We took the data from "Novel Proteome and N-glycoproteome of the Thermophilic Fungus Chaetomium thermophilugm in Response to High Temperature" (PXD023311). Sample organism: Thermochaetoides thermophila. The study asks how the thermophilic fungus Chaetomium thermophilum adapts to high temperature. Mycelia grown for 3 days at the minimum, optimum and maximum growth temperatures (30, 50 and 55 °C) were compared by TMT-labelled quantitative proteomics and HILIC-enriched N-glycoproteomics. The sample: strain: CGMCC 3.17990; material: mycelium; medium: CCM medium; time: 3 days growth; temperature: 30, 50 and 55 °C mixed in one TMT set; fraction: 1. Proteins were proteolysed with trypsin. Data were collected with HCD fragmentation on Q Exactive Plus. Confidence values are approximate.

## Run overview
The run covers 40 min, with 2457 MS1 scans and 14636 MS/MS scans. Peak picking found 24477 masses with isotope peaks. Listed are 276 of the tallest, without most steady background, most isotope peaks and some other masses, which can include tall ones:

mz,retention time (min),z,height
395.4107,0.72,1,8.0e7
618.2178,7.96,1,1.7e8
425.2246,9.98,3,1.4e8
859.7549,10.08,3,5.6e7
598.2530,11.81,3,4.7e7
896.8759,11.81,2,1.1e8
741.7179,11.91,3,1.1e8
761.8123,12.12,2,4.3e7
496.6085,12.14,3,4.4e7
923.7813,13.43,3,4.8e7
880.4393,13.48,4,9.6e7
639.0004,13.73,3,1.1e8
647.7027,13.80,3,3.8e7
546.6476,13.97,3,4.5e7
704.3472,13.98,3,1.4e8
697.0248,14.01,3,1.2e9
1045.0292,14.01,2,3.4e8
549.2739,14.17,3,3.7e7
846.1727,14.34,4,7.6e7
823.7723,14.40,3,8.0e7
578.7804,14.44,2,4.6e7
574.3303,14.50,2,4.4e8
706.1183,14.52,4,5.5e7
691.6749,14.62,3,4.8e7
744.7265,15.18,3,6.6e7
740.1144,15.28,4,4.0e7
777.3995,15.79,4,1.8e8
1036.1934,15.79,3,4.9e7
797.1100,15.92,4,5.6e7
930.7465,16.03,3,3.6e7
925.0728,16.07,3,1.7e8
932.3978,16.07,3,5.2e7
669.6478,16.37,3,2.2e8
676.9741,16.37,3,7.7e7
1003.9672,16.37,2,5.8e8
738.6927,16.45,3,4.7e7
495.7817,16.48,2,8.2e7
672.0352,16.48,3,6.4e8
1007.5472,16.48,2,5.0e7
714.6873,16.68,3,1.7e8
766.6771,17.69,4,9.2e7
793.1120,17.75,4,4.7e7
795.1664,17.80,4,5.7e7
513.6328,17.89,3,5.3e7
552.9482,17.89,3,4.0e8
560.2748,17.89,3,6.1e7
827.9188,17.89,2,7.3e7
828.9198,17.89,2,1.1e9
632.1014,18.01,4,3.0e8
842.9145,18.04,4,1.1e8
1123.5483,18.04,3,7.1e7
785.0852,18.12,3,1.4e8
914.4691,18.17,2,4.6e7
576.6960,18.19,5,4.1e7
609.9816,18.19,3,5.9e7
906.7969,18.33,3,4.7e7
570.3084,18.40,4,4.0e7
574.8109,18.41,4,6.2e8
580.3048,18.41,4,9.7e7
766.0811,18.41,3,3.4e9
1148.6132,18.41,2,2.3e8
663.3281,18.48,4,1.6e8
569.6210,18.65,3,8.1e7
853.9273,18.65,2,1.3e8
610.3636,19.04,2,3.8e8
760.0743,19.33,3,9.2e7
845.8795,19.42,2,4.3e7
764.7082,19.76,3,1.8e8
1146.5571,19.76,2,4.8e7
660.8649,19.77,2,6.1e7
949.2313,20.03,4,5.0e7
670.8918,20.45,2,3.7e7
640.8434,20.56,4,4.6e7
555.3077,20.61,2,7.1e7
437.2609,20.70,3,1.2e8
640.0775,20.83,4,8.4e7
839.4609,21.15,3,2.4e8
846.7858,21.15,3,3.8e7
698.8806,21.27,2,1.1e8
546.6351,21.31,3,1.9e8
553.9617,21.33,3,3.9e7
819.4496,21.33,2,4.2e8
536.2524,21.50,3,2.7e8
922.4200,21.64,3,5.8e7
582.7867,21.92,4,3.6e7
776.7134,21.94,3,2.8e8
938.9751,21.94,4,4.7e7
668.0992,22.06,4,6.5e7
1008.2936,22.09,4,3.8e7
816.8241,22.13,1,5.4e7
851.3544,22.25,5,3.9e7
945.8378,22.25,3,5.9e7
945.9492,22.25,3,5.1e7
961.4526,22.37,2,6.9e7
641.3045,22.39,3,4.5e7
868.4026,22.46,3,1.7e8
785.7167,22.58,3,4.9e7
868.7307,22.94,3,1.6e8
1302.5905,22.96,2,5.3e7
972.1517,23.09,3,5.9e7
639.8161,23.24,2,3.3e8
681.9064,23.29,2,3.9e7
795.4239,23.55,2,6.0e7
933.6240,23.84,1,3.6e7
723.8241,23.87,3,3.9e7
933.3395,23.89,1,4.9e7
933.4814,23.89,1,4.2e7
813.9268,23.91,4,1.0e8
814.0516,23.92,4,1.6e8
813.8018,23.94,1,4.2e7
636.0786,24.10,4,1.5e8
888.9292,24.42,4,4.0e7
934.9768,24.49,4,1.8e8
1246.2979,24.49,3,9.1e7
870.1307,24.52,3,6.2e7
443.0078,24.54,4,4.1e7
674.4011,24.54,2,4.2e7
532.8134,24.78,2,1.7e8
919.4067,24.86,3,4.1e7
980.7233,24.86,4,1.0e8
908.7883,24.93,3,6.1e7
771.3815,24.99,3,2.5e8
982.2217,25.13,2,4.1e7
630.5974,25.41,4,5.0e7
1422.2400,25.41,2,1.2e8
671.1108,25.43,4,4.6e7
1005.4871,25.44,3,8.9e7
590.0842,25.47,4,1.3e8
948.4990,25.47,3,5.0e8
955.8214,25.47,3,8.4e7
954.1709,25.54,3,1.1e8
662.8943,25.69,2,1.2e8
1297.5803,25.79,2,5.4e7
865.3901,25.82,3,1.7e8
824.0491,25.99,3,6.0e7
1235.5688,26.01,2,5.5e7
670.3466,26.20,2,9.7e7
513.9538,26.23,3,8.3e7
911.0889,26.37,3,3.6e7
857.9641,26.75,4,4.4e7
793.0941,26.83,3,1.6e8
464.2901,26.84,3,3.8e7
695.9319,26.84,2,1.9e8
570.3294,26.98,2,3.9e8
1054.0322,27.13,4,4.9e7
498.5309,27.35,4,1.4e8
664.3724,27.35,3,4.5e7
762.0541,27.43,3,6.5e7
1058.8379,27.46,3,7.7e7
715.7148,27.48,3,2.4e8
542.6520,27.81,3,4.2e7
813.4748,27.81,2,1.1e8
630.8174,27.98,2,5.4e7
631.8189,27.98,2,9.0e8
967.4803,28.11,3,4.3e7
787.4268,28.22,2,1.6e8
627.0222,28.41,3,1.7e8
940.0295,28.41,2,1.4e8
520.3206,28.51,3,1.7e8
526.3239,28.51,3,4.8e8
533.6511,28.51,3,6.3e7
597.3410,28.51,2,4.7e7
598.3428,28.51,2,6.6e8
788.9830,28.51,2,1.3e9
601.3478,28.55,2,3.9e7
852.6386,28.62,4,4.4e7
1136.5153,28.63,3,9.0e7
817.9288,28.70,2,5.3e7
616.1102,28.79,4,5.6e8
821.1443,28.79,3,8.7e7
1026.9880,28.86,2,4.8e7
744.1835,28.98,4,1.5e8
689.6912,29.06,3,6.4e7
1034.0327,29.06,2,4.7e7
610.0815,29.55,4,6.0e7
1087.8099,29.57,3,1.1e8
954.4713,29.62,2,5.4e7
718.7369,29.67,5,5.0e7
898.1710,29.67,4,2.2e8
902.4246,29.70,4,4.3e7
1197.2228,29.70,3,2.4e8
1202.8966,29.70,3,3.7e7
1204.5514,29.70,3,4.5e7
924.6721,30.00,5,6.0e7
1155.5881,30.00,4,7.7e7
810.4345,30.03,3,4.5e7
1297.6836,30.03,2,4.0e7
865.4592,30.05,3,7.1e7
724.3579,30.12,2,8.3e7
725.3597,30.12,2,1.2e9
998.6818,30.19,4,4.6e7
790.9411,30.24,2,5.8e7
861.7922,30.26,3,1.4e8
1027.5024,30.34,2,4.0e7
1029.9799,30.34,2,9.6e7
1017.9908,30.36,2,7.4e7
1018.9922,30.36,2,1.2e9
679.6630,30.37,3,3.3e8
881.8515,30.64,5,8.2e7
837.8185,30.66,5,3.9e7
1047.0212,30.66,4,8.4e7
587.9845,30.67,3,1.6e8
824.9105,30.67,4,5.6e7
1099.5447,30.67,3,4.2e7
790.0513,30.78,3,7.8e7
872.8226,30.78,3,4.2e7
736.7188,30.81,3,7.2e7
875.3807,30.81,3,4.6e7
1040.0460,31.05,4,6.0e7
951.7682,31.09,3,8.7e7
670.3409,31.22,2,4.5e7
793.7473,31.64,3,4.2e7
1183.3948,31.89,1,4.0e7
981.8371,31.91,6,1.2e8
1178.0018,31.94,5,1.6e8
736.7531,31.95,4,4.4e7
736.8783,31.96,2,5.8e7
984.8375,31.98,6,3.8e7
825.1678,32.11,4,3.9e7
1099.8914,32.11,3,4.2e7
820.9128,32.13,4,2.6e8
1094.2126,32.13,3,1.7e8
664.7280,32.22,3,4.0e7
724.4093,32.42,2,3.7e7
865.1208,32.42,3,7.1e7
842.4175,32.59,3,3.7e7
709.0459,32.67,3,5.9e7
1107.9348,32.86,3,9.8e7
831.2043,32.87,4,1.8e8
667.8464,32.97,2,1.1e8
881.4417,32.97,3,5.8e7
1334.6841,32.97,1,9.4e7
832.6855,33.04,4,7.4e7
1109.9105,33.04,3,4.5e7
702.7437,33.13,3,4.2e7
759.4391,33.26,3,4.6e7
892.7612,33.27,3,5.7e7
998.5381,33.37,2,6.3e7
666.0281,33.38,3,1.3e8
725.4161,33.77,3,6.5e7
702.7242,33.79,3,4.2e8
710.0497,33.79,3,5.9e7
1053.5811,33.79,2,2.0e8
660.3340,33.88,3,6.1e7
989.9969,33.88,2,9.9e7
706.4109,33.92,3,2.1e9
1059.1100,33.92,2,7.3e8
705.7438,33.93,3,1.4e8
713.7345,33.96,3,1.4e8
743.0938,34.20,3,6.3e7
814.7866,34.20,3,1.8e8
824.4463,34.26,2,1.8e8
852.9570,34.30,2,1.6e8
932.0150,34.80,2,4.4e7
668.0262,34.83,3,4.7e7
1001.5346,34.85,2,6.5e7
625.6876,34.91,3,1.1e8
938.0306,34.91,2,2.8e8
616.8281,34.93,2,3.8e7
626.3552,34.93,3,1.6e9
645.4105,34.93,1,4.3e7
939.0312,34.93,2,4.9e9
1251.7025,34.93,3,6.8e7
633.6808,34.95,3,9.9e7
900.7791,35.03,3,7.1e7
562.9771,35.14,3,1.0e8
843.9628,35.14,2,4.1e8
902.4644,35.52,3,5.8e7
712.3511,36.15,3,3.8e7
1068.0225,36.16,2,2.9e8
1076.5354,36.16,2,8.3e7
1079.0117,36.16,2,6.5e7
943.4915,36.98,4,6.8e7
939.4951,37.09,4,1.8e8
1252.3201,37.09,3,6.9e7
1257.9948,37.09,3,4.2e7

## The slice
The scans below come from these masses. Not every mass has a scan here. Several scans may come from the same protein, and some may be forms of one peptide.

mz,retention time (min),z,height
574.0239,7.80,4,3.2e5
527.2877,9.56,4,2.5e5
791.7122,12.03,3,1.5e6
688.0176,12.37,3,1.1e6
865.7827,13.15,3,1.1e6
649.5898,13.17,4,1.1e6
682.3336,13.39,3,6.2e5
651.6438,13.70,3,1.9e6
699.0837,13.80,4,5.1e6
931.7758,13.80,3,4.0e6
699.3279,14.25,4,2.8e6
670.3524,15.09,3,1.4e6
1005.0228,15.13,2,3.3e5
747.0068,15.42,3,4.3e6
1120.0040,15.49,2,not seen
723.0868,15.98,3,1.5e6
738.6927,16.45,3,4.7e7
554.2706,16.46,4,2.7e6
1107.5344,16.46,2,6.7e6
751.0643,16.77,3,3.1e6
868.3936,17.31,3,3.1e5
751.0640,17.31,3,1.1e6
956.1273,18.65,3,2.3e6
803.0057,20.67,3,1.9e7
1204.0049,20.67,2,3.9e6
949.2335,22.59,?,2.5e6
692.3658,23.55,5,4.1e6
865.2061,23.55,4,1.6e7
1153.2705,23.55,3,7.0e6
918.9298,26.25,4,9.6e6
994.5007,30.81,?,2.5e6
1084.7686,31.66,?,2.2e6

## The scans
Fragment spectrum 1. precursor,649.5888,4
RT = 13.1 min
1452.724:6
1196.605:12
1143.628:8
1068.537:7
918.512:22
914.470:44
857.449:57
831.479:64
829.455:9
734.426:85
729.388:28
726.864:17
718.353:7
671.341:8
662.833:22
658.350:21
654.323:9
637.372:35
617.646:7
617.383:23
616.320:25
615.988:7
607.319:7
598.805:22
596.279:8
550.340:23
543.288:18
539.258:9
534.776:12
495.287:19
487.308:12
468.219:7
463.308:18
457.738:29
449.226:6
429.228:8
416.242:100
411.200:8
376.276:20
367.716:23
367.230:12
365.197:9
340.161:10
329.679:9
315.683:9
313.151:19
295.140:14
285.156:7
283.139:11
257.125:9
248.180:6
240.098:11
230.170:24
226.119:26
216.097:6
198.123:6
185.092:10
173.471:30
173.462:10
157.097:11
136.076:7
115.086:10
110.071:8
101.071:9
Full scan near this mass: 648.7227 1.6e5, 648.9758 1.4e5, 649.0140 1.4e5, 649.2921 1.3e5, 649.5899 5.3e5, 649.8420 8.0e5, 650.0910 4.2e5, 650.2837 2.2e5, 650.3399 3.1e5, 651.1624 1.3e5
Putative peptide: [TMT6plex]-HQYAQGPGQQQPQSPPSSSK[TMT6plex] [99%]
Fragment matches: 416.242: y6^2+, 734.426: y5, 831.479: y6, 857.449: b5, 914.470: b6, 637.372: y4, 457.738: b6^2+, 729.388: b4, 226.119: internal QP, 230.170: tag ion, 550.340: y3, 367.716: y5^2+, 598.805: b9^2+, 662.833: b10^2+, 918.512: y7, 658.350: b3, 376.276: y1, 495.287: b2, 313.151: internal PQS, 463.308: y2, 726.864: b11^2+, 295.140: internal PQS-H2O, 1196.605: b9, 367.230: b1, 534.776: b8^2+, 157.097: internal SP-CO, 283.139: internal QGP, 185.092: internal SP, 340.161: internal QGPG, 654.323: b10-NH3^2+, 101.071: imm. Q, 365.197: b4^2+, 329.679: b3^2+, 829.455: a5, 539.258: internal PGQQQ, 257.125: internal QQ, 429.228: b5^2+, 110.071: imm. H, 1143.628: y9, 411.200: internal PGQQ, 1068.537: b8, 136.076: imm. Y, 718.353: b11-NH3^2+, 216.097: internal QS, 449.226: b6-NH3^2+, 1452.724: b11, 198.123: internal QP-CO

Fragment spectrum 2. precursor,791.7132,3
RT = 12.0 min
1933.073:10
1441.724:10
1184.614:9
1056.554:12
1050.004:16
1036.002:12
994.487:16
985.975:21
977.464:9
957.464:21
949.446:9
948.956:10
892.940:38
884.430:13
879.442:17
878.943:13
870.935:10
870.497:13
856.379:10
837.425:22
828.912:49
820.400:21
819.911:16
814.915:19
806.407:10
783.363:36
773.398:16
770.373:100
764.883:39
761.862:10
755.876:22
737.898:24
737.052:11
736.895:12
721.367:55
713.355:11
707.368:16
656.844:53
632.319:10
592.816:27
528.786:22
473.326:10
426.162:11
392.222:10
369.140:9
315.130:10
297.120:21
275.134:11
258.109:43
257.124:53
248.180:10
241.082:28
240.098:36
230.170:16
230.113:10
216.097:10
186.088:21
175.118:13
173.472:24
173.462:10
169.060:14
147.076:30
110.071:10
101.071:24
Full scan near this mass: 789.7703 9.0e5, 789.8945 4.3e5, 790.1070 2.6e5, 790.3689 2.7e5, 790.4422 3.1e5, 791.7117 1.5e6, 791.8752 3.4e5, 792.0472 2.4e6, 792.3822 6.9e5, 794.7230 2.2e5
Putative peptide: [TMT6plex]-RNIQEGEQQESQQEGQQQ [99%]
Fragment matches: 721.367: b10^2+, 257.124: y2-H2O, 656.844: b9^2+, 828.912: b12^2+, 258.109: y2-NH3, 764.883: b11^2+, 892.940: b13^2+, 147.076: y1, 592.816: b8^2+, 101.071: imm. Q, 755.876: b11-H2O^2+, 528.786: b7^2+, 186.088: internal GQ, 957.464: b14^2+, 820.400: b12-NH3^2+, 297.120: internal QEG-H2O, 985.975: b15^2+, 1050.004: b16^2+, 230.170: tag ion, 819.911: b12-H2O^2+, 884.430: b13-NH3^2+, 870.497: b5, 275.134: y2, 1441.724: b10, 948.956: b14-NH3^2+, 315.130: internal QEG, 216.097: internal SQ, 1184.614: b8, 977.464: b15-NH3^2+

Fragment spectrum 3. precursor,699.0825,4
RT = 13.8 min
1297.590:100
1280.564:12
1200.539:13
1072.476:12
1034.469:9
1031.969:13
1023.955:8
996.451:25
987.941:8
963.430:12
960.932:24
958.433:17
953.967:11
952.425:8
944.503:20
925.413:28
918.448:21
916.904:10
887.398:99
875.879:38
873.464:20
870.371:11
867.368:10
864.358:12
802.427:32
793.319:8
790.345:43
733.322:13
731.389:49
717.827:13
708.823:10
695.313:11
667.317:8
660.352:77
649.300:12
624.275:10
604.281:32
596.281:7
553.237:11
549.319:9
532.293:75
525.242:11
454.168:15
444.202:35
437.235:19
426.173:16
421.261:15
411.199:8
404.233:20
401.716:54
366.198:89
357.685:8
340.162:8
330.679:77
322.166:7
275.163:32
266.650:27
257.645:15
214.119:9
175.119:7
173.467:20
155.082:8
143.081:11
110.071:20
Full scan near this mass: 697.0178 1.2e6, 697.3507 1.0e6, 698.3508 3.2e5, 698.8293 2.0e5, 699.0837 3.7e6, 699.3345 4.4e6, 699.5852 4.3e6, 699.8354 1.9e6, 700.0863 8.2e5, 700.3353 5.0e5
Putative peptide: [TMT6plex]-SSQQAAAAVSNDHPGANAPGESNNNR [99%]
Fragment matches: 1297.590: y13, 887.398: y8, 660.352: b4, 532.293: b3, 731.389: b5, 790.345: y7, 875.879: y17^2+, 444.202: y8^2+, 802.427: b6, 604.281: y5, 925.413: y18^2+, 996.451: y20^2+, 960.932: y19^2+, 918.448: b17^2+, 404.233: b2, 873.464: b7, 944.503: b8, 110.071: imm. H, 958.433: y9, 454.168: internal SNDH, 717.827: y14^2+, 1200.539: y12, 733.322: y6, 1031.969: y21^2+, 1072.476: y10, 649.300: y13^2+, 1280.564: y13-NH3, 143.081: internal AA, 953.967: b18^2+, 870.371: y8-NH3, 867.368: y17-NH3^2+, 916.904: y18-NH3^2+, 708.823: y14-H2O^2+, 214.119: internal AAA, 987.941: y20-NH3^2+, 411.199: internal PGANA, 340.162: internal PGAN, 952.425: y19-NH3^2+, 155.082: internal PG, 175.119: y1

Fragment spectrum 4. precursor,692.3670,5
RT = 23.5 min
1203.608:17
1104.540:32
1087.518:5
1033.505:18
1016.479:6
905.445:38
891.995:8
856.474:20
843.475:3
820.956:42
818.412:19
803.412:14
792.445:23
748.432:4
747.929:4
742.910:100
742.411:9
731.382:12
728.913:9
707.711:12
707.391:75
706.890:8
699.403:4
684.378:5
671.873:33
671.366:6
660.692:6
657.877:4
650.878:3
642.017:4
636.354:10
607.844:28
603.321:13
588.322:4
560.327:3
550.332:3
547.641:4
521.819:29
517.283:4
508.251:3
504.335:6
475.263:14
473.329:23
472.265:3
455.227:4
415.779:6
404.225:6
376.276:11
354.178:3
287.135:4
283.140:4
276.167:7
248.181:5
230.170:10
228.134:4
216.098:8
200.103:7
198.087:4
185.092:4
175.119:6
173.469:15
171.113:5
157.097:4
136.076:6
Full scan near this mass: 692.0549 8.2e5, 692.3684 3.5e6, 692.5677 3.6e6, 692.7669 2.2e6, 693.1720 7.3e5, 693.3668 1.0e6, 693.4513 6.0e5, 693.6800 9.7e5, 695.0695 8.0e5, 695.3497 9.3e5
Putative peptide: [TMT6plex]-VGSK[TMT6plex]PN[Deamidated]GN[Deamidated]GAAAVGAATGGASVVAQSSQQAQTR [95%]
Fragment matches: 742.910: b12^2+, 707.391: b11^2+, 820.956: b14^2+, 905.445: y8, 671.873: b10^2+, 1104.540: y10, 521.819: b6^2+, 607.844: b8^2+, 792.445: b13^2+, 856.474: b15^2+, 818.412: y7, 1033.505: y9, 1203.608: y11, 475.263: y4, 603.321: y5, 731.382: y6, 636.354: b9^2+, 230.170: tag ion, 216.098: internal QS, 891.995: b16^2+, 200.103: internal AQ, 276.167: y2, 1016.479: y9-NH3, 415.779: b4^2+, 404.225: y3, 175.119: y1, 171.113: internal AV, 1087.518: y10-NH3, 287.135: internal AQS, 157.097: internal VG, 228.134: internal AVG, 198.087: internal QS-H2O, 508.251: y9-H2O^2+, 550.332: b7^2+

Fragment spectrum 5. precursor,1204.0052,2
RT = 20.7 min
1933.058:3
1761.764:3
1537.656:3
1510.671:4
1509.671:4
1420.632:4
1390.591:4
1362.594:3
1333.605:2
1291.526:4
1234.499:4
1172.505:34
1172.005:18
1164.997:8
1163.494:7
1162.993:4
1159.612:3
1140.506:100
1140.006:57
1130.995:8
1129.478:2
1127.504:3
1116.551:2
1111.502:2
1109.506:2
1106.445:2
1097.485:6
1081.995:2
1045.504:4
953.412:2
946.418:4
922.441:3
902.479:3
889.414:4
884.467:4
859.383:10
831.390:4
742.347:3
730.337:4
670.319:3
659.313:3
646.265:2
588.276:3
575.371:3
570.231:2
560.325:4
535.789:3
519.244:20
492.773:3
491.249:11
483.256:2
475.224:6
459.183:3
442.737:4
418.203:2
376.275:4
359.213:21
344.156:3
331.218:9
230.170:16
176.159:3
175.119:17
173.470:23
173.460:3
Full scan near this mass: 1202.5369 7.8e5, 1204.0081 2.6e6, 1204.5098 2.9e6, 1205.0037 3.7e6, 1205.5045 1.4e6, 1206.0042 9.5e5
Putative peptide: [TMT6plex]-EC[Carbamidomethyl]PNESC[Carbamidomethyl]GAGVFM[Oxidation]ASM[Oxidation]QDR [99%]
Fragment matches: 1172.505: precursor-CH4SO^2+ M+1, 359.213: b1, 519.244: b2, 1172.005: precursor-CH4SO^2+, 175.119: y1, 230.170: tag ion, 491.249: a2, 859.383: b5, 331.218: a1, 831.390: a5, 1390.591: b11, 730.337: b4, 1234.499: b9, 1510.671: a12 M+1, 1509.671: a12, 946.418: b6, 1291.526: b10, 588.276: y5-CH4SO, 1362.594: a11, 1537.656: b12, 659.313: y6-CH4SO, 1106.445: b7, 1109.506: y10-CH4SO, 418.203: y3, 953.412: y8-CH4SO

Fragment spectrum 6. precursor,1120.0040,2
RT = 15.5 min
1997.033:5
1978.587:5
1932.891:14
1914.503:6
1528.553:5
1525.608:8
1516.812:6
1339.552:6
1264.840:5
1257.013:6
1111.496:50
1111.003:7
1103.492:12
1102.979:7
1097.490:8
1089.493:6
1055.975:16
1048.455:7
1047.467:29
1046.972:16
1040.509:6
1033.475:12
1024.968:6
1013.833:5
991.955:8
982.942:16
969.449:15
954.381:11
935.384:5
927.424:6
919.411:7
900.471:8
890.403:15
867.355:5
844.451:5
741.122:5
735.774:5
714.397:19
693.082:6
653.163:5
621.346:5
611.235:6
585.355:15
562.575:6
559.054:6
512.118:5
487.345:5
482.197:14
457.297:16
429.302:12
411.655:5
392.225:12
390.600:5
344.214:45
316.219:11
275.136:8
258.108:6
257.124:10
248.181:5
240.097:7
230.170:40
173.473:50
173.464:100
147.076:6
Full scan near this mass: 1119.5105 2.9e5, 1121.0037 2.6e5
Putative peptide: [TMT6plex]-NIQEGEQQESQQEGQQQ + a sodium ion in place of a proton (+21.982 Da) (site open) [90%]
Fragment matches: 1111.496: precursor-NH3^2+, 344.214: b1, 230.170: tag ion, 714.397: b4, 457.297: b2, 585.355: b3, 429.302: a2, 954.381: y8, 316.219: a1, 257.124: y2-H2O, 275.136: y2, 900.471: b6, 1525.608: y13, 1111.003: precursor-H2O^2+, 1339.552: y11, 258.108: y2-NH3, 611.235: y5, 147.076: y1, 867.355: y7

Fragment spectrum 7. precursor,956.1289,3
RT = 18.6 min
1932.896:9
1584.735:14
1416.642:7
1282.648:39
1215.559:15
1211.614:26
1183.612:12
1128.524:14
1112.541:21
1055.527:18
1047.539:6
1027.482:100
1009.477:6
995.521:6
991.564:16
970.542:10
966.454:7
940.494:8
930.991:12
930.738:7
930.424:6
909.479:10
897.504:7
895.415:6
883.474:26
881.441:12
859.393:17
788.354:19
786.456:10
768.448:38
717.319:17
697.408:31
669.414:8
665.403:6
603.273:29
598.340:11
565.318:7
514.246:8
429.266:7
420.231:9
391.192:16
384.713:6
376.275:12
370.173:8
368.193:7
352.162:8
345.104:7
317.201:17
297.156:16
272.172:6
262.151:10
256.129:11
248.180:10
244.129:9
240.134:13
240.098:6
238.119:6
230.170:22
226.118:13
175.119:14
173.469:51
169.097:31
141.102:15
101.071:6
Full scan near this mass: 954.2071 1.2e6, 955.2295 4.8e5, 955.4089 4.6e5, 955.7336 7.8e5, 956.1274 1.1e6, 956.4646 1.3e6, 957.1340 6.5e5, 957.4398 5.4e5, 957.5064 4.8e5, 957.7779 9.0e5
Putative peptide: [TMT6plex]-SPPSVAN[Deamidated]GN[Deamidated]GVAPASNSTPAAANPDESR [99%]
Fragment matches: 1027.482: y10, 1282.648: b12, 768.448: b6, 697.408: b5, 169.097: internal AP, 603.273: y5, 883.474: b7, 1211.614: b11, 230.170: tag ion, 1112.541: b10, 788.354: y7, 1055.527: b9, 717.319: y6, 859.393: y8, 317.201: b1, 391.192: y3, 141.102: internal AP-CO, 1215.559: y12, 1128.524: y11, 1584.735: y16, 175.119: y1, 240.134: internal APA, 1183.612: a11, 598.340: b4, 256.129: internal PAS, 262.151: y2, 514.246: y10^2+, 370.173: internal PASN, 940.494: b8, 669.414: a5, 1416.642: y14, 345.104: internal N[Deamidated]GN[Deamidated]G, 238.119: internal PAS-H2O, 1009.477: y10-H2O, 930.424: y9

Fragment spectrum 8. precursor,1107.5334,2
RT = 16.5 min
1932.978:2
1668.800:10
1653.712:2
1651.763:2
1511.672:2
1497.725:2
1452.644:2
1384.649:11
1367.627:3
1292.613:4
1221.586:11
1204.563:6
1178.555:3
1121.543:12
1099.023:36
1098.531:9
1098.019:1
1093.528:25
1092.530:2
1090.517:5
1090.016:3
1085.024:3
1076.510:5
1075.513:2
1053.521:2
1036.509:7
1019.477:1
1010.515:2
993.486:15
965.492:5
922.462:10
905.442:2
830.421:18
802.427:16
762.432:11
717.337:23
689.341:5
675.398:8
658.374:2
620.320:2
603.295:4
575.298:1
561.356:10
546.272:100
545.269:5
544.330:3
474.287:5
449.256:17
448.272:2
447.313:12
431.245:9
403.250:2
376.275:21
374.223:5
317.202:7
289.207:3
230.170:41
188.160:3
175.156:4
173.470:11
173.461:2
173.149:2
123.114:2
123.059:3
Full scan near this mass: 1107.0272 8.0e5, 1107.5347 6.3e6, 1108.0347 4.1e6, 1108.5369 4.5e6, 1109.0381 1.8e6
Putative peptide: [TMT6plex]-SGGN[Deamidated]GNIYQGNC[Carbamidomethyl]SNNAK[TMT6plex] [99%]
Fragment matches: 546.272: b4, 230.170: tag ion, 1099.023: precursor-NH3^2+, 1093.528: y8, 717.337: b6, 376.275: y1, 830.421: b7, 802.427: a7, 993.486: b8, 447.313: y2, 1121.543: b9, 1384.649: y10, 1221.586: y9, 762.432: y5, 922.462: y6, 561.356: y3, 1668.800: y13, 431.245: b3, 1098.531: precursor-H2O^2+, 675.398: y4, 317.202: b1, 1036.509: y7, 1204.563: y9-NH3, 965.492: a8, 374.223: b2, 1076.510: y8-NH3, 689.341: a6, 1292.613: b11, 603.295: b5, 289.207: a1, 1367.627: y10-NH3, 1178.555: b10, 544.330: y3-NH3, 403.250: a3, 1497.725: y11, 1651.763: y13-NH3, 1653.712: b14, 1452.644: b12, 1075.513: y8-H2O, 658.374: y4-NH3, 905.442: y6-NH3, 1019.477: y7-NH3, 575.298: a5

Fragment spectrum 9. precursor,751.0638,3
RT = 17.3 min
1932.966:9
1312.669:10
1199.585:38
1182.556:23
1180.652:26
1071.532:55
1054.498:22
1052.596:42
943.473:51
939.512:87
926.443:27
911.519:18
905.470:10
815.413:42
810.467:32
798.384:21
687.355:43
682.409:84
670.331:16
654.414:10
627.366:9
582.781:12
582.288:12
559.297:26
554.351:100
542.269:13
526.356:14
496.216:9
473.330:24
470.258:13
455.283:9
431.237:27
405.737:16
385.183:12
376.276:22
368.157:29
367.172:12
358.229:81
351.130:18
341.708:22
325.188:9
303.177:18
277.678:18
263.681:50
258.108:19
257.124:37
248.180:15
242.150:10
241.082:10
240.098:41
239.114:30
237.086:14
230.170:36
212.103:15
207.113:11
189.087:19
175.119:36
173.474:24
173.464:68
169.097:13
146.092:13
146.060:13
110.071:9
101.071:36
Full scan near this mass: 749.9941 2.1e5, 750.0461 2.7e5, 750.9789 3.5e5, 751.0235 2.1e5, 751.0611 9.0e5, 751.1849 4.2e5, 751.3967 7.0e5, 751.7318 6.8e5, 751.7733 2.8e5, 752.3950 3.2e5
Putative peptide: [TMT6plex]-QPVQQQ[Deamidated]LQQQQQQQQR [99%]
Fragment matches: 554.351: b3, 939.512: b6, 682.409: b4, 358.229: b1, 1071.532: y8, 943.473: y7, 687.355: y5, 1052.596: b7, 815.413: y6, 1199.585: y9, 257.124: internal QQ, 175.119: y1, 230.170: tag ion, 101.071: imm. Q, 810.467: b5, 926.443: y7-NH3, 431.237: y3, 1180.652: b8, 559.297: y4, 1182.556: y9-NH3, 1054.498: y8-NH3, 798.384: y6-NH3, 258.108: internal QQ[Deamidated], 303.177: y2, 911.519: a6, 670.331: y5-NH3, 526.356: a3, 542.269: y4-NH3, 582.288: internal PVQQQ[Deamidated], 385.183: internal QQQ, 242.150: internal LQ, 654.414: a4, 1312.669: y10, 455.283: b2, 325.188: internal PVQ

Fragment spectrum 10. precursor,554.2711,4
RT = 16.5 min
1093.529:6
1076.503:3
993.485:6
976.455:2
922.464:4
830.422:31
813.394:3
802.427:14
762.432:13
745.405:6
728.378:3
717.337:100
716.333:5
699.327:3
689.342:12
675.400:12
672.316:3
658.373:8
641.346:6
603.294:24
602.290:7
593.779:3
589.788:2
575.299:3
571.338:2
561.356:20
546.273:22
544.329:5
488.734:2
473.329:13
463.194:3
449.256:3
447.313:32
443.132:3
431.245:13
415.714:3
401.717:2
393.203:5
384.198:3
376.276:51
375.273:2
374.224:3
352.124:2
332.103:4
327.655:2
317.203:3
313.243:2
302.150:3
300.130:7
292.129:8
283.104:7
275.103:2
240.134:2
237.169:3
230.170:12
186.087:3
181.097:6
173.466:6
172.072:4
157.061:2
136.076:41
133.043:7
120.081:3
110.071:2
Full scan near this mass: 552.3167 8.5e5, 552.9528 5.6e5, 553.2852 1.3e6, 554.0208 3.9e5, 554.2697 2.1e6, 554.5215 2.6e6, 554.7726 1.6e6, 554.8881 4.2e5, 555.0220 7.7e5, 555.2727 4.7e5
The same neutral mass as scan 8, at another charge and at about the same time. Shared peaks include scan 8's b8, y1, y2, y3, y4, y5, y6 and y8.
Putative peptide: [TMT6plex]-SGGN[Deamidated]GNIYQGNC[Carbamidomethyl]SNNAK[TMT6plex] [99%]
Fragment matches: 717.337: b6, 376.276: y1, 136.076: imm. Y, 447.313: y2, 830.422: b7, 603.294: b5, 546.273: b4, 561.356: y3, 802.427: a7, 762.432: y5, 431.245: b3, 230.170: tag ion, 675.400: y4, 689.342: a6, 658.373: y4-NH3, 292.129: internal YQ, 602.290: y9-H2O^2+, 300.130: internal QGN, 133.043: imm. C(cam), 745.405: y5-NH3, 993.485: b8, 1093.529: y8, 544.329: y3-NH3, 172.072: internal GN, 332.103: internal GNC[Carbamidomethyl], 922.464: y6, 1076.503: y8-NH3, 374.224: b2, 813.394: b7-NH3, 186.087: internal QG, 699.327: b6-H2O, 317.203: b1, 463.194: internal YQGN, 575.299: a5, 976.455: b8-NH3

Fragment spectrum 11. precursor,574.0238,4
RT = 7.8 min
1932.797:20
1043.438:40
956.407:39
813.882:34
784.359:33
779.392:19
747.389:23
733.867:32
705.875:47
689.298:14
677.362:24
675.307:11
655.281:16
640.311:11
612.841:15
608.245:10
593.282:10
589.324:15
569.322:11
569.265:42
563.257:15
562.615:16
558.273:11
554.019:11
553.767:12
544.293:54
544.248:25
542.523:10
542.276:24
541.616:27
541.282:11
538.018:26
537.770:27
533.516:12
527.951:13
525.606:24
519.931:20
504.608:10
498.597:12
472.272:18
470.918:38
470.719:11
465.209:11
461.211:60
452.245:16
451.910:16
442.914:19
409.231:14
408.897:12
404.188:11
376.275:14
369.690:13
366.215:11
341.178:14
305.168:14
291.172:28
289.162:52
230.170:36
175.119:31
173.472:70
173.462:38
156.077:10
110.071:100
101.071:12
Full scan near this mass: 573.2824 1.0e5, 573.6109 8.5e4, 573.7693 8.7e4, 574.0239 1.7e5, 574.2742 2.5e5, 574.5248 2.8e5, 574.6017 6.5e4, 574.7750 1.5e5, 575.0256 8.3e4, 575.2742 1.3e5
Putative peptide: [TMT6plex]-NQHEK[TMT6plex]EEGM[Oxidation]QM[Oxidation]GDGGR [99%]
Fragment matches: 110.071: imm. H, 461.211: y5, 289.162: y3, 705.875: b8^2+, 470.918: b8^3+, 230.170: tag ion, 175.119: y1, 544.248: y6-CH4SO, 677.362: b7^2+, 519.931: b9^3+, 779.392: b9^2+, 472.272: b2, 452.245: b7^3+ M+1, 451.910: b7^3+, 562.615: b10^3+, 612.841: b6^2+, 409.231: b6^3+ M+1, 305.168: b3^2+, 369.690: b4^2+, 408.897: b6^3+, 101.071: imm. Q, 404.188: y4, 608.245: y6

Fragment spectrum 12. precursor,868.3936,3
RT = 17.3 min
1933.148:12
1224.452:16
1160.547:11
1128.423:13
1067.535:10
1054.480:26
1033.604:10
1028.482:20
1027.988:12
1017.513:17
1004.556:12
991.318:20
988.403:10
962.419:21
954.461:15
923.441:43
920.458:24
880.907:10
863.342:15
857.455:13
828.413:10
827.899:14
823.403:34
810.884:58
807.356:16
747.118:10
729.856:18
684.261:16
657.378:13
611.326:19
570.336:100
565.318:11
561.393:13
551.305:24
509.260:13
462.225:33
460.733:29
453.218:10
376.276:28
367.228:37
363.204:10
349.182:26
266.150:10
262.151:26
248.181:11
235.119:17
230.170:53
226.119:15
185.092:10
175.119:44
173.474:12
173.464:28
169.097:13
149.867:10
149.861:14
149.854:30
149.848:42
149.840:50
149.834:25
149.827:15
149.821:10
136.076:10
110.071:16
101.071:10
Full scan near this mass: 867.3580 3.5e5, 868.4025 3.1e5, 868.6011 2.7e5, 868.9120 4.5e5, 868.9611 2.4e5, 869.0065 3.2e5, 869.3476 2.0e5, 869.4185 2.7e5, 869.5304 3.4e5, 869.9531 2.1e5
Putative peptide: [TMT6plex]-AINEEAQAAGSSGSNTGYDDSSSR [60%]; else none of these [40%]
Fragment matches: 230.170: tag ion, 175.119: y1, 349.182: y3, 262.151: y2, 857.455: b6, 657.378: b4, 101.071: imm. Q, 136.076: imm. Y

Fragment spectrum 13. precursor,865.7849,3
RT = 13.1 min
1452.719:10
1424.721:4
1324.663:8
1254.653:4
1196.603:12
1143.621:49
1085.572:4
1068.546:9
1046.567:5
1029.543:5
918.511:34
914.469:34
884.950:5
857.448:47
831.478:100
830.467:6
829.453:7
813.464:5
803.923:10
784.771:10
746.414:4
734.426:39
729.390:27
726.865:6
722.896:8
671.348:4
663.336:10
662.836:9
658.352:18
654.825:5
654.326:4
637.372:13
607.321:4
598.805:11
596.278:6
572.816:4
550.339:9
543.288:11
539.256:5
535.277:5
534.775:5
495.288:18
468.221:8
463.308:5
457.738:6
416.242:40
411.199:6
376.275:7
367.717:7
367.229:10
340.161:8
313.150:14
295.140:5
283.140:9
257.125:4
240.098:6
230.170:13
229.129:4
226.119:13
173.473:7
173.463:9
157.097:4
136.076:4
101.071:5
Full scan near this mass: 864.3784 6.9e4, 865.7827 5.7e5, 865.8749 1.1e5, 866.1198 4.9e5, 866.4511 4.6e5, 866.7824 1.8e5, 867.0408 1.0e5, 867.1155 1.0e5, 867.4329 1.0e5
The same neutral mass as scan 1, in a different charge state and at about the same time. Recurring here: that scan's y3, y4, y5, y5^2+, y6, y6^2+, y7 and y9.
Putative peptide: [TMT6plex]-HQYAQGPGQQQPQSPPSSSK[TMT6plex] [99%]
Fragment matches: 831.478: y6, 1143.621: y9, 857.448: b5, 416.242: y6^2+, 734.426: y5, 918.511: y7, 914.469: b6, 729.390: b4, 495.288: b2, 658.352: b3, 313.150: internal PQS, 230.170: tag ion, 226.119: internal QP, 637.372: y4, 1196.603: b9, 598.805: b9^2+, 367.229: b1, 1452.719: b11, 663.336: b10^2+ M+1, 1068.546: b8, 550.339: y3, 283.140: internal QGP, 662.836: b10^2+, 1324.663: b10, 340.161: internal QGPG, 367.717: y5^2+, 829.453: a5, 376.275: y1, 411.199: internal PGQQ, 457.738: b6^2+, 726.865: b11^2+, 101.071: imm. Q, 463.308: y2, 535.277: b8^2+ M+1, 654.825: b10-NH3^2+ M+1, 813.464: y6-H2O, 1029.543: y8-NH3, 534.775: b8^2+, 295.140: internal PQS-H2O, 539.256: internal PGQQQ, 1046.567: y8, 257.125: internal QQ, 136.076: imm. Y, 229.129: internal QQ-CO, 654.326: b10-NH3^2+, 1254.653: y10-NH3, 1424.721: a11

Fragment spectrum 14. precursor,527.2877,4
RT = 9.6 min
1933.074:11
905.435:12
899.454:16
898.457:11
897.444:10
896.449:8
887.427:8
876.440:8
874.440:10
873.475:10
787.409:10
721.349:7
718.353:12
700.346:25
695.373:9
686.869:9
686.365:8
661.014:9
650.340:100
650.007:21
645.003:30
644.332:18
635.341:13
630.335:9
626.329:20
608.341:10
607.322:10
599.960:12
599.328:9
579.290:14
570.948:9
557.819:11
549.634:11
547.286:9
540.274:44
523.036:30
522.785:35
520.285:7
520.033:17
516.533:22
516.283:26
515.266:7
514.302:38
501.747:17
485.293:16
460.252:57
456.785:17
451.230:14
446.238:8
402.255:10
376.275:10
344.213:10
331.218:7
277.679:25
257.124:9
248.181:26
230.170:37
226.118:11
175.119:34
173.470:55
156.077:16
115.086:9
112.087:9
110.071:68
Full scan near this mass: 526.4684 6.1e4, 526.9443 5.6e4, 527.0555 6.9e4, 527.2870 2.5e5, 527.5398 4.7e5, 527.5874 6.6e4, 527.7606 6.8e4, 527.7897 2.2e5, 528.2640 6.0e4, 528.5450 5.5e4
Putative peptide: [TMT6plex]-GGPNK[TMT6plex]DSTSSTRPSTR [99%]
Fragment matches: 460.252: y4, 540.274: y10^2+, 514.302: b6^2+, 230.170: tag ion, 522.785: precursor-H2O^4+, 175.119: y1, 523.036: precursor-NH3^4+, 456.785: b5^2+, 549.634: b12^3+, 557.819: b7^2+, 344.213: b2, 787.409: y7-NH3, 607.322: y15^3+, 874.440: y8-NH3, 608.341: b8^2+, 695.373: b10^2+, 112.087: imm. R-NH3, 686.869: b10-H2O^2+ M+1, 599.328: y5-NH3, 686.365: b10-H2O^2+, 446.238: y8^2+

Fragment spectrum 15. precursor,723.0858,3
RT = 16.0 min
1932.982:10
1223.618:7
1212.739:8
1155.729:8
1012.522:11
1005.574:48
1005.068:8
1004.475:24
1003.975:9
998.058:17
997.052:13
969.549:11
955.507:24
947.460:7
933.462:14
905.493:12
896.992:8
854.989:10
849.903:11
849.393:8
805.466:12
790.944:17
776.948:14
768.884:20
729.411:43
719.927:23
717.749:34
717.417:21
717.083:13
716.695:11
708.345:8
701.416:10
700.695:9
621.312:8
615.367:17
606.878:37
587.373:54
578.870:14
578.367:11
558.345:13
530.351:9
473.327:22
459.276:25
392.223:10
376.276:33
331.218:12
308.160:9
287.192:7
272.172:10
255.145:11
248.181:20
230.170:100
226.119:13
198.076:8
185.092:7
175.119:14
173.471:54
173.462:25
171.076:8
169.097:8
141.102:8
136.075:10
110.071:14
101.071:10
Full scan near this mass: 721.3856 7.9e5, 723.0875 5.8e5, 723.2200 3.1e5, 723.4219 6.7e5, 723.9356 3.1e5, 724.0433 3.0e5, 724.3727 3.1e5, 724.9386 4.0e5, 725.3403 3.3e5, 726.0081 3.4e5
Putative peptide: [TMT6plex]-TQVGNPEGPNK[TMT6plex]PNK[TMT6plex] [99%]
Fragment matches: 230.170: tag ion, 587.373: y3, 729.411: b5, 606.878: y7^2+, 717.749: precursor-NH3^3+ M+1, 376.276: y1, 459.276: b2, 955.507: b7, 719.927: y9^2+, 717.417: precursor-NH3^3+, 790.944: b11^2+, 615.367: b4, 776.948: y10^2+, 578.870: y6^2+ M+1, 717.083: precursor-H2O^3+, 558.345: b3, 331.218: b1, 805.466: y11^2+, 578.367: y6^2+, 1012.522: b8, 701.416: a5, 101.071: imm. Q, 854.989: y12^2+, 530.351: a3, 1155.729: y6, 1212.739: y7, 1223.618: b10

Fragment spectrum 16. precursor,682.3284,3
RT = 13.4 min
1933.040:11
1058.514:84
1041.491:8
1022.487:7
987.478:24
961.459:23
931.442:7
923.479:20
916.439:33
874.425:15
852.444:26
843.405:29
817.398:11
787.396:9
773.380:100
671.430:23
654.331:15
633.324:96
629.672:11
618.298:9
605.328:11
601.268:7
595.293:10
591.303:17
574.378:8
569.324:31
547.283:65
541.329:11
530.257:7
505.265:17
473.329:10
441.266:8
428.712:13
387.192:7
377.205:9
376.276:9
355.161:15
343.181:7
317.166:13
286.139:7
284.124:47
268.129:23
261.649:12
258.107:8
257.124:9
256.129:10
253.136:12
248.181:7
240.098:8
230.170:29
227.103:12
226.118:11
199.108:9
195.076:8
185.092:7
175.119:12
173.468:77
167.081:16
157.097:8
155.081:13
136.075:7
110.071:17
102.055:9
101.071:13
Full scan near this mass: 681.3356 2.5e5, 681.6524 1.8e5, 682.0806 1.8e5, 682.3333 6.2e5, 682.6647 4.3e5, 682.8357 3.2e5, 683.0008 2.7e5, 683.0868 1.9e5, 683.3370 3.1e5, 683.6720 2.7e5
Putative peptide: [TMT6plex]-M[Oxidation]QQPGEAPSTPEPSTSR [90%]
Fragment matches: 773.380: y7, 633.324: b3, 1058.514: y10, 547.283: y5, 284.124: internal PGE, 916.439: b6, 569.324: b3-CH4SO, 230.170: tag ion, 852.444: b6-CH4SO, 987.478: b7, 268.129: internal PST-H2O, 961.459: y9, 923.479: b7-CH4SO, 505.265: b2, 167.081: internal PS-H2O, 355.161: internal PGEA, 874.425: y8, 428.712: y8-H2O^2+, 101.071: imm. Q, 155.081: internal PG, 175.119: y1, 227.103: internal PE, 605.328: a3, 226.118: internal QP, 256.129: internal APS, 102.055: imm. E, 377.205: b1, 199.108: internal TP, 787.396: b5, 257.124: internal QQ, 157.097: internal PS-CO, 240.098: internal GEA-H2O, 258.107: internal GEA, 441.266: b2-CH4SO, 1041.491: y10-NH3, 387.192: y7^2+, 286.139: internal PST, 185.092: internal PS, 530.257: y5-NH3

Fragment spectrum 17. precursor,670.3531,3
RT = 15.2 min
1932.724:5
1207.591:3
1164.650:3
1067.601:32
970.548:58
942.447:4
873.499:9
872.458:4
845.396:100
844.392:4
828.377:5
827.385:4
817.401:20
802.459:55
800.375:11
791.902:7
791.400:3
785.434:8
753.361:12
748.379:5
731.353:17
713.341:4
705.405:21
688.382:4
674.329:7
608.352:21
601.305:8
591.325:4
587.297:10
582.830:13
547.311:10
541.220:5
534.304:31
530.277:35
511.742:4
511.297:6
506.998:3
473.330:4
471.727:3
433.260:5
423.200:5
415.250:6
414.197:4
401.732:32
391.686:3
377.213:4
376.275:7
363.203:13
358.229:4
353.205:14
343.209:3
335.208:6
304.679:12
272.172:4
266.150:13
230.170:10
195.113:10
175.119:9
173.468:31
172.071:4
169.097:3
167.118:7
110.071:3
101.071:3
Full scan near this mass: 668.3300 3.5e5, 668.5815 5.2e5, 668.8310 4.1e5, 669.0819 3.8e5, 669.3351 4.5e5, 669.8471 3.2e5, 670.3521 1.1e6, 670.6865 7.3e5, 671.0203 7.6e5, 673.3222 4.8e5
Putative peptide: [TMT6plex]-GAGN[Deamidated]GSGNPPPAPPPPAPAR [99%]
Fragment matches: 845.396: b8, 970.548: y10, 802.459: y8, 530.277: b4, 401.732: y8^2+, 1067.601: y11, 534.304: y11^2+, 705.405: y7, 608.352: y6, 817.401: y18-H2O^2+, 731.353: b7, 353.205: y7^2+, 363.203: internal PPPA, 582.830: y12^2+, 266.150: internal PPA, 304.679: y6^2+, 587.297: b5, 230.170: tag ion, 195.113: internal PP, 873.499: y9, 175.119: y1, 785.434: y8-NH3, 674.329: b6, 167.118: internal PP-CO, 415.250: b3, 511.297: y5, 591.325: y6-NH3, 942.447: b9, 713.341: b7-H2O, 358.229: b2, 172.071: internal GN, 827.385: b8-H2O, 688.382: y7-NH3, 169.097: internal PA, 1207.591: b12, 1164.650: y12, 343.209: y3

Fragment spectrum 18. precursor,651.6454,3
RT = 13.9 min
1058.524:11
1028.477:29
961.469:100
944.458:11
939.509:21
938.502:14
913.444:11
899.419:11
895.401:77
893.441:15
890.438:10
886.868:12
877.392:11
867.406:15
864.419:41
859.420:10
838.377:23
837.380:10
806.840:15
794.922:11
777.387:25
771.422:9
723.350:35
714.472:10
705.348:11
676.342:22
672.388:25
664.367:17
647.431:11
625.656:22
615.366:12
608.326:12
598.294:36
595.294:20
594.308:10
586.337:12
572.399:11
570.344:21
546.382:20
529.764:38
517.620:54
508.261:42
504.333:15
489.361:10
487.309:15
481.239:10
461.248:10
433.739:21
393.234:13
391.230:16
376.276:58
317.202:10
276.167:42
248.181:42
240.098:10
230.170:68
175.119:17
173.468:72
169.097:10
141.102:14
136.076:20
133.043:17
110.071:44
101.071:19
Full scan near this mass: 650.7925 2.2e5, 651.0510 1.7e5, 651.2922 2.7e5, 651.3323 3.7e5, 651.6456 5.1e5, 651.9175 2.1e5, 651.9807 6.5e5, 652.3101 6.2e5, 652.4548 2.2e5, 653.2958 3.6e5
Putative peptide: [TMT6plex]-YN[Deamidated]SQN[Deamidated]GPPSTSQQASR [99%]
Fragment matches: 961.469: y9, 895.401: b6, 230.170: tag ion, 508.261: b2, 864.419: y8, 529.764: y10^2+, 723.350: b4, 777.387: y7, 838.377: b5, 676.342: y6, 595.294: b3, 136.076: imm. Y, 101.071: imm. Q, 175.119: y1, 867.406: a6, 393.234: b1, 705.348: b4-H2O, 877.392: b6-H2O, 1058.524: y10, 481.239: y9^2+, 461.248: y4

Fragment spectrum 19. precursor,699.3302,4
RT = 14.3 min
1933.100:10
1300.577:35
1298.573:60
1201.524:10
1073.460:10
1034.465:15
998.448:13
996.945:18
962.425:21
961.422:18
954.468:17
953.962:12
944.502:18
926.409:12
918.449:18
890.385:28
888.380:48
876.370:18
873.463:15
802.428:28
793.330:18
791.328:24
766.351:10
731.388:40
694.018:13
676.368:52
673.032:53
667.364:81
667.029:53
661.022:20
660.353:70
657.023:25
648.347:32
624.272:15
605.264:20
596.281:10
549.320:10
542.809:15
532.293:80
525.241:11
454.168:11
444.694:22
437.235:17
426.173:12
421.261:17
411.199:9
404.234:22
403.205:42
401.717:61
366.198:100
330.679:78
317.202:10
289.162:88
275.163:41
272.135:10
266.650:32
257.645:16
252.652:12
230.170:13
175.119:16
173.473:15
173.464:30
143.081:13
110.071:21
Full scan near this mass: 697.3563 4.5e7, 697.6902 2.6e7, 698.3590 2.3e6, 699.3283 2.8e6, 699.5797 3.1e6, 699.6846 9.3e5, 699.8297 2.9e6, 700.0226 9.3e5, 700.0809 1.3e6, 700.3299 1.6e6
Compared with scan 3, this peptide measures about 0.99 Da heavier. Recurring here: that scan's b4, b5, b6, b7, b8, b17^2+, b18^2+ and y1. Shifted by that mass, divided by the ion's charge: scan 3's y5 to 605.264, y7 to 791.328, y8 to 888.380, y8^2+ to 444.694, y10 to 1073.460.
Putative peptide: [TMT6plex]-SSQQAAAAVSNDHPGANAPGESN[Deamidated]NNR [75%]; else [TMT6plex]-SSQQAAAAVSNDHPGANAPGESNN[Deamidated]NR [25%]
The doubt is over which residue is modified.
Fragment matches (best match): 289.162: y2, 532.293: b3, 660.353: b4, 1298.573: y13, 888.380: y8, 403.205: y3, 731.388: b5, 802.428: b6, 791.328: y7, 404.234: b2, 444.694: y8^2+, 110.071: imm. H, 605.264: y5, 876.370: y17^2+, 996.945: y20^2+, 961.422: y19^2+, 944.502: b8, 918.449: b17^2+, 954.468: b18^2+ M+1, 175.119: y1, 873.463: b7, 143.081: internal AA, 230.170: tag ion, 953.962: b18^2+, 454.168: internal SNDH, 1201.524: y12, 317.202: b1, 1073.460: y10, 272.135: y2-NH3, 411.199: internal PGANA

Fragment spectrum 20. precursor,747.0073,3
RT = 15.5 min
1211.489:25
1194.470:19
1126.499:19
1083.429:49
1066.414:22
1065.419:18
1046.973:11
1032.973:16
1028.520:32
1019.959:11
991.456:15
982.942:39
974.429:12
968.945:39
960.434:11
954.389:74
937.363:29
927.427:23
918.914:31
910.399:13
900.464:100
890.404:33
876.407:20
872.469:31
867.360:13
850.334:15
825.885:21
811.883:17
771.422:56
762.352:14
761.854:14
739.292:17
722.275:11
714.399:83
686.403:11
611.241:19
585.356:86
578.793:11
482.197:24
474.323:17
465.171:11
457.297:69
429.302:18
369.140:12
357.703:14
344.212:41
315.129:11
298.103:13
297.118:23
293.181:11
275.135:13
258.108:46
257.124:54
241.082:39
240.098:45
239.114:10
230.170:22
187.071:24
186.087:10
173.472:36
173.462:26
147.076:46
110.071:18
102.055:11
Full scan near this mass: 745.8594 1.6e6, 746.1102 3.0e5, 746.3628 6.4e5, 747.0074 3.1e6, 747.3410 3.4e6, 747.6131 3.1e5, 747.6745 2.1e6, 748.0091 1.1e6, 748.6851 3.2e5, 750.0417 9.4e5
Same neutral mass as scan 6, at another charge and at about the same time. The peaks in common include that scan's b3, b4, b6, y1, y2, y5, y7 and y8.
Putative peptide: [TMT6plex]-NIQEGEQQESQQEGQQQ + a sodium ion in place of a proton (+21.982 Da) (site open) [90%]
Fragment matches: 900.464: b6, 585.356: b3, 714.399: b4, 954.389: y8, 457.297: b2, 771.422: b5, 257.124: y2-H2O, 1083.429: y9, 258.108: y2-NH3, 147.076: y1, 344.212: b1, 1028.520: b7, 872.469: a6, 937.363: y8-NH3, 1211.489: y10, 187.071: internal EG, 297.118: internal QEG-H2O, 230.170: tag ion, 1066.414: y9-NH3, 611.241: y5, 1194.470: y10-NH3, 429.302: a2, 1065.419: y9-H2O, 739.292: y6, 850.334: y7-NH3, 867.360: y7, 275.135: y2, 722.275: y6-NH3, 465.171: internal QQE[Cation:Na]G, 315.129: internal QEG, 102.055: imm. E, 686.403: a4, 186.087: internal GQ

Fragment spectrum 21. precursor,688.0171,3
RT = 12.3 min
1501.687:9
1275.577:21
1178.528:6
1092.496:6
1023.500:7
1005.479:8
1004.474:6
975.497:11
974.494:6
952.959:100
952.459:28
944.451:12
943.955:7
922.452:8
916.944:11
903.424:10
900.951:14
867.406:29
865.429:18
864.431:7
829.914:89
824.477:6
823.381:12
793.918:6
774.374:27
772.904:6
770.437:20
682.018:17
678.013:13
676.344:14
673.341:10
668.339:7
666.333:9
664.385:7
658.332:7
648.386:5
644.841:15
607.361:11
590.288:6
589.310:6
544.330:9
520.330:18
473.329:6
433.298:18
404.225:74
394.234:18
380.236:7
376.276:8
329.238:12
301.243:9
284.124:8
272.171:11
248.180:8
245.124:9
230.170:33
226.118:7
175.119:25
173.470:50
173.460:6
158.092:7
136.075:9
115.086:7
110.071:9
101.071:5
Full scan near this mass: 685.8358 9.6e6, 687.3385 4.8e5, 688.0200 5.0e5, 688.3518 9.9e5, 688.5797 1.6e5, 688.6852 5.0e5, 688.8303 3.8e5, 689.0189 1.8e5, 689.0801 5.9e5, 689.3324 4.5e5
Putative peptide: [TMT6plex]-VSGASRPSSTESPADAASR [99%]
Fragment matches: 829.914: b15^2+, 404.225: y4, 230.170: tag ion, 867.406: y18^2+, 774.374: y8, 175.119: y1, 1275.577: y13, 770.437: b6-NH3, 394.234: b6^2+, 865.429: b16^2+, 682.018: precursor-H2O^3+, 644.841: b11^2+, 900.951: b17^2+, 329.238: b1, 903.424: y9, 544.330: b4, 245.124: y2-NH3, 1501.687: y15-NH3, 301.243: a1, 284.124: internal PAD, 158.092: y1-NH3, 1004.474: y10, 590.288: y6, 1178.528: y12

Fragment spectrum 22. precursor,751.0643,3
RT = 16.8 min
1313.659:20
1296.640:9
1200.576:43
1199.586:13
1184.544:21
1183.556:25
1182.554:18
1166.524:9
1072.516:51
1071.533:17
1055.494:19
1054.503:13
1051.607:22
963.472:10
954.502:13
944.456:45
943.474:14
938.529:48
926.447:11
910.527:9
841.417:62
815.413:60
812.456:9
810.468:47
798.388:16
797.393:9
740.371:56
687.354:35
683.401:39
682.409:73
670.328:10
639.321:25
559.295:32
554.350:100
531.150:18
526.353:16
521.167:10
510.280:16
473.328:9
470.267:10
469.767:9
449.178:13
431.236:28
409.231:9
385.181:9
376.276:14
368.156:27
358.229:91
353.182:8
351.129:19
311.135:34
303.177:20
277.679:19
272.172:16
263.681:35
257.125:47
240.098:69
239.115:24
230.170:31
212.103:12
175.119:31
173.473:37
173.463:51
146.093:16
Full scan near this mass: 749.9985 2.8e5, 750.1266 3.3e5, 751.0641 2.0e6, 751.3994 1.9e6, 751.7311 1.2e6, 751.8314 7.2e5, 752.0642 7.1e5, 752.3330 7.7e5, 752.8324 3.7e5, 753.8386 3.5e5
Same precursor as scan 9. A modification may sit on another residue here, which would move the fragments between the two sites. The peaks in common include scan 9's b4, b5, y1, y2, y3, y4, y5 and y6.
Putative peptide: [TMT6plex]-QPVQQQLQQQ[Deamidated]QQQQQR [65%]; else [TMT6plex]-QPVQQQLQQ[Deamidated]QQQQQQR [30%]
The doubt is over which residue is modified.
Fragment matches (best match): 554.350: b3, 358.229: b1, 682.409: b4, 815.413: y6, 1072.516: y8, 938.529: b6, 810.468: b5, 257.125: internal QQ, 944.456: y7, 1200.576: y9, 687.354: y5, 559.295: y4, 175.119: y1, 230.170: tag ion, 431.236: y3, 1183.556: y9-NH3, 1051.607: b7, 303.177: y2, 1313.659: y10, 1055.494: y8-NH3, 798.388: y6-NH3, 526.353: a3, 670.328: y5-NH3, 1296.640: y10-NH3, 910.527: a6, 385.181: internal QQQ

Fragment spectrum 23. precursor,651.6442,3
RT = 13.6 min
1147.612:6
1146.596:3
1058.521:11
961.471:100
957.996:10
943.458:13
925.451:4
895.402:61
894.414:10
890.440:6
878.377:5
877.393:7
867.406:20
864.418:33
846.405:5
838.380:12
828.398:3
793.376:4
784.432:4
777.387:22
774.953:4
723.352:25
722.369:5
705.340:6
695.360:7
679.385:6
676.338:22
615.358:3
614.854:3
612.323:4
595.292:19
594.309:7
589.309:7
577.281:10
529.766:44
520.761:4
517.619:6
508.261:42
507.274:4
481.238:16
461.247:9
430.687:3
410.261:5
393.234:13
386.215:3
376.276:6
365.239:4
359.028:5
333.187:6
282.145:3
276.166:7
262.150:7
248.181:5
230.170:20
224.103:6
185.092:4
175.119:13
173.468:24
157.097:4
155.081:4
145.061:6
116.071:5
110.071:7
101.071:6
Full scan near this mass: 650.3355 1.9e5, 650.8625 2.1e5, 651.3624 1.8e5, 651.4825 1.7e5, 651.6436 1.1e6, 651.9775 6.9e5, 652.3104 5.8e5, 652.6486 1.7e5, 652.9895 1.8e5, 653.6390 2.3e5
The same precursor as scan 18 and at about the same time. The peaks in common include scan 18's y4, y6, y7, y8, y9, y9^2+, y10 and y10^2+.
Putative peptide: [TMT6plex]-YN[Deamidated]SQN[Deamidated]GPPSTSQQASR [98%]
Fragment matches: 961.471: y9, 895.402: b6, 529.766: y10^2+, 508.261: b2, 864.418: y8, 723.352: b4, 676.338: y6, 777.387: y7, 867.406: a6, 230.170: tag ion, 595.292: b3, 481.238: y9^2+, 943.458: y9-H2O, 393.234: b1, 175.119: y1, 838.380: b5, 1058.521: y10, 577.281: b3-H2O, 461.247: y4, 695.360: a4, 589.309: y5, 877.393: b6-H2O, 262.150: y2, 333.187: y3, 101.071: imm. Q, 705.340: b4-H2O, 846.405: y8-H2O, 878.377: b6-NH3, 157.097: internal PS-CO, 185.092: internal PS, 155.081: internal GP, 520.761: y10-H2O^2+, 365.239: a1, 282.145: internal PPS

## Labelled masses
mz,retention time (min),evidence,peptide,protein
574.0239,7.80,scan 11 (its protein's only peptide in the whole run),[TMT6plex]-NQHEK[TMT6plex]EEGM[Oxidation]QM[Oxidation]GDGGR,Cyclin dependent-like protein (G0RZD3) (rests on one peptide)
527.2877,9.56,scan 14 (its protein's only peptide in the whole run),[TMT6plex]-GGPNK[TMT6plex]DSTSSTRPSTR,TeaA receptor TeaR (G0SH19) (rests on one peptide)
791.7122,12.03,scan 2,[TMT6plex]-RNIQEGEQQESQQEGQQQ,Single-stranded DNA-binding protein (G0S604)
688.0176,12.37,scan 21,[TMT6plex]-VSGASRPSSTESPADAASR,Putative phosphoinositide binding protein (G0S7L6)
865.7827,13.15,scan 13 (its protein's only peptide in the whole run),[TMT6plex]-HQYAQGPGQQQPQSPPSSSK[TMT6plex],DDHD domain-containing protein (G0RZG9) (rests on one peptide)
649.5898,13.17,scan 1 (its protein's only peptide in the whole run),[TMT6plex]-HQYAQGPGQQQPQSPPSSSK[TMT6plex],DDHD domain-containing protein (G0RZG9) (rests on one peptide)
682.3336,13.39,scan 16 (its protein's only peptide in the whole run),[TMT6plex]-M[Oxidation]QQPGEAPSTPEPSTSR,HECT-type E3 ubiquitin transferase (G0S8V3) (rests on one peptide)
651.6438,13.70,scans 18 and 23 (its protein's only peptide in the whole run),[TMT6plex]-YN[Deamidated]SQN[Deamidated]GPPSTSQQASR,EDC4-like protein pdc1 beta-propeller domain-containing protein (G0RYS4) (rests on one peptide)
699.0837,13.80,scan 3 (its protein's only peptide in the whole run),[TMT6plex]-SSQQAAAAVSNDHPGANAPGESNNNR,EDC4-like protein pdc1 beta-propeller domain-containing protein (G0RYS4) (rests on one peptide)
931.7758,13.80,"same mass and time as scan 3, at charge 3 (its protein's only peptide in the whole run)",[TMT6plex]-SSQQAAAAVSNDHPGANAPGESNNNR,EDC4-like protein pdc1 beta-propeller domain-containing protein (G0RYS4) (rests on one peptide)
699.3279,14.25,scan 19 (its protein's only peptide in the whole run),[TMT6plex]-SSQQAAAAVSNDHPGANAPGESN[Deamidated]NNR (site uncertain),EDC4-like protein pdc1 beta-propeller domain-containing protein (G0RYS4) (rests on one peptide)
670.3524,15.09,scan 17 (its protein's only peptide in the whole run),[TMT6plex]-GAGN[Deamidated]GSGNPPPAPPPPAPAR,AAA+ ATPase domain-containing protein (G0RZ38) (rests on one peptide)
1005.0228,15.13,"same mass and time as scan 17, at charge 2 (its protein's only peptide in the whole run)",[TMT6plex]-GAGN[Deamidated]GSGNPPPAPPPPAPAR,AAA+ ATPase domain-containing protein (G0RZ38) (rests on one peptide)
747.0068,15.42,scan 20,"[TMT6plex]-NIQEGEQQESQQEGQQQ and a sodium ion in place of a proton (+21.982 Da), position not fixed by the fragments",Single-stranded DNA-binding protein (G0S604)
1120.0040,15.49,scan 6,[TMT6plex]-NIQEGEQQESQQEGQQQ with a sodium ion in place of a proton (+21.982 Da) (unlocalised),Single-stranded DNA-binding protein (G0S604)
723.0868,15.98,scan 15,[TMT6plex]-TQVGNPEGPNK[TMT6plex]PNK[TMT6plex],Fructose-bisphosphate aldolase (G0SD09)
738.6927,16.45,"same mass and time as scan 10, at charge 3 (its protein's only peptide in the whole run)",[TMT6plex]-SGGN[Deamidated]GNIYQGNC[Carbamidomethyl]SNNAK[TMT6plex],Hydrophobin (G0S330) (rests on one peptide)
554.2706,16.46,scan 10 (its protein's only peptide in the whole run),[TMT6plex]-SGGN[Deamidated]GNIYQGNC[Carbamidomethyl]SNNAK[TMT6plex],Hydrophobin (G0S330) (rests on one peptide)
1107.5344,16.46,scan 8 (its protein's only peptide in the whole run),[TMT6plex]-SGGN[Deamidated]GNIYQGNC[Carbamidomethyl]SNNAK[TMT6plex],Hydrophobin (G0S330) (rests on one peptide)
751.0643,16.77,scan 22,[TMT6plex]-QPVQQQLQQQ[Deamidated]QQQQQR (site uncertain),Putative phosphoinositide binding protein (G0S7L6)
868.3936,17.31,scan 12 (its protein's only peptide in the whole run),[TMT6plex]-AINEEAQAAGSSGSNTGYDDSSSR (uncertain),"Ubiquitin-like domain-containing protein (G0S6G8), if the peptide is right (rests on one peptide)"
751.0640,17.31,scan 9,[TMT6plex]-QPVQQQ[Deamidated]LQQQQQQQQR,Putative phosphoinositide binding protein (G0S7L6)
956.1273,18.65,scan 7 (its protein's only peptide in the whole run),[TMT6plex]-SPPSVAN[Deamidated]GN[Deamidated]GVAPASNSTPAAANPDESR,Uncharacterized protein (G0RY33) (rests on one peptide)
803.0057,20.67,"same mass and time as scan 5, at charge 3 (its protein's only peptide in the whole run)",[TMT6plex]-EC[Carbamidomethyl]PNESC[Carbamidomethyl]GAGVFM[Oxidation]ASM[Oxidation]QDR,40S ribosomal protein S27a-like protein (G0S2X5) (rests on one peptide)
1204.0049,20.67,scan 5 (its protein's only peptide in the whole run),[TMT6plex]-EC[Carbamidomethyl]PNESC[Carbamidomethyl]GAGVFM[Oxidation]ASM[Oxidation]QDR,40S ribosomal protein S27a-like protein (G0S2X5) (rests on one peptide)
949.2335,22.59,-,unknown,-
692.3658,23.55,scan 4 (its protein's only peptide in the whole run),[TMT6plex]-VGSK[TMT6plex]PN[Deamidated]GN[Deamidated]GAAAVGAATGGASVVAQSSQQAQTR,Membrane protein (Ptm1)-like protein (G0SFH1) (rests on one peptide)
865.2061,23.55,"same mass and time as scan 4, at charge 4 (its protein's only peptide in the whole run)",[TMT6plex]-VGSK[TMT6plex]PN[Deamidated]GN[Deamidated]GAAAVGAATGGASVVAQSSQQAQTR,Membrane protein (Ptm1)-like protein (G0SFH1) (rests on one peptide)
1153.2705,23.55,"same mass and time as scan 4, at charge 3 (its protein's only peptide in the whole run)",[TMT6plex]-VGSK[TMT6plex]PN[Deamidated]GN[Deamidated]GAAAVGAATGGASVVAQSSQQAQTR,Membrane protein (Ptm1)-like protein (G0SFH1) (rests on one peptide)
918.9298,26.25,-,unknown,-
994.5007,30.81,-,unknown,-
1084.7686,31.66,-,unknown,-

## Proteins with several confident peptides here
- Scans 2, 6 and 20: 2 peptides of Single-stranded DNA-binding protein (CTHT_0025560, G0S604, Chaetomium thermophilum). These scans cover residues 132-149 of its 149 residues.
- Scans 3, 18, 19 and 23: 2 peptides of EDC4-like protein pdc1 beta-propeller domain-containing protein (CTHT_0007720, G0RYS4, Chaetomium thermophilum). These scans cover residues 149-164 and 1094-1119 of its 1659 residues.
- Scans 9, 21 and 22: 2 peptides of Putative phosphoinositide binding protein (CTHT_0036770, G0S7L6, Chaetomium thermophilum). These scans cover residues 250-265 and 439-457 of its 587 residues.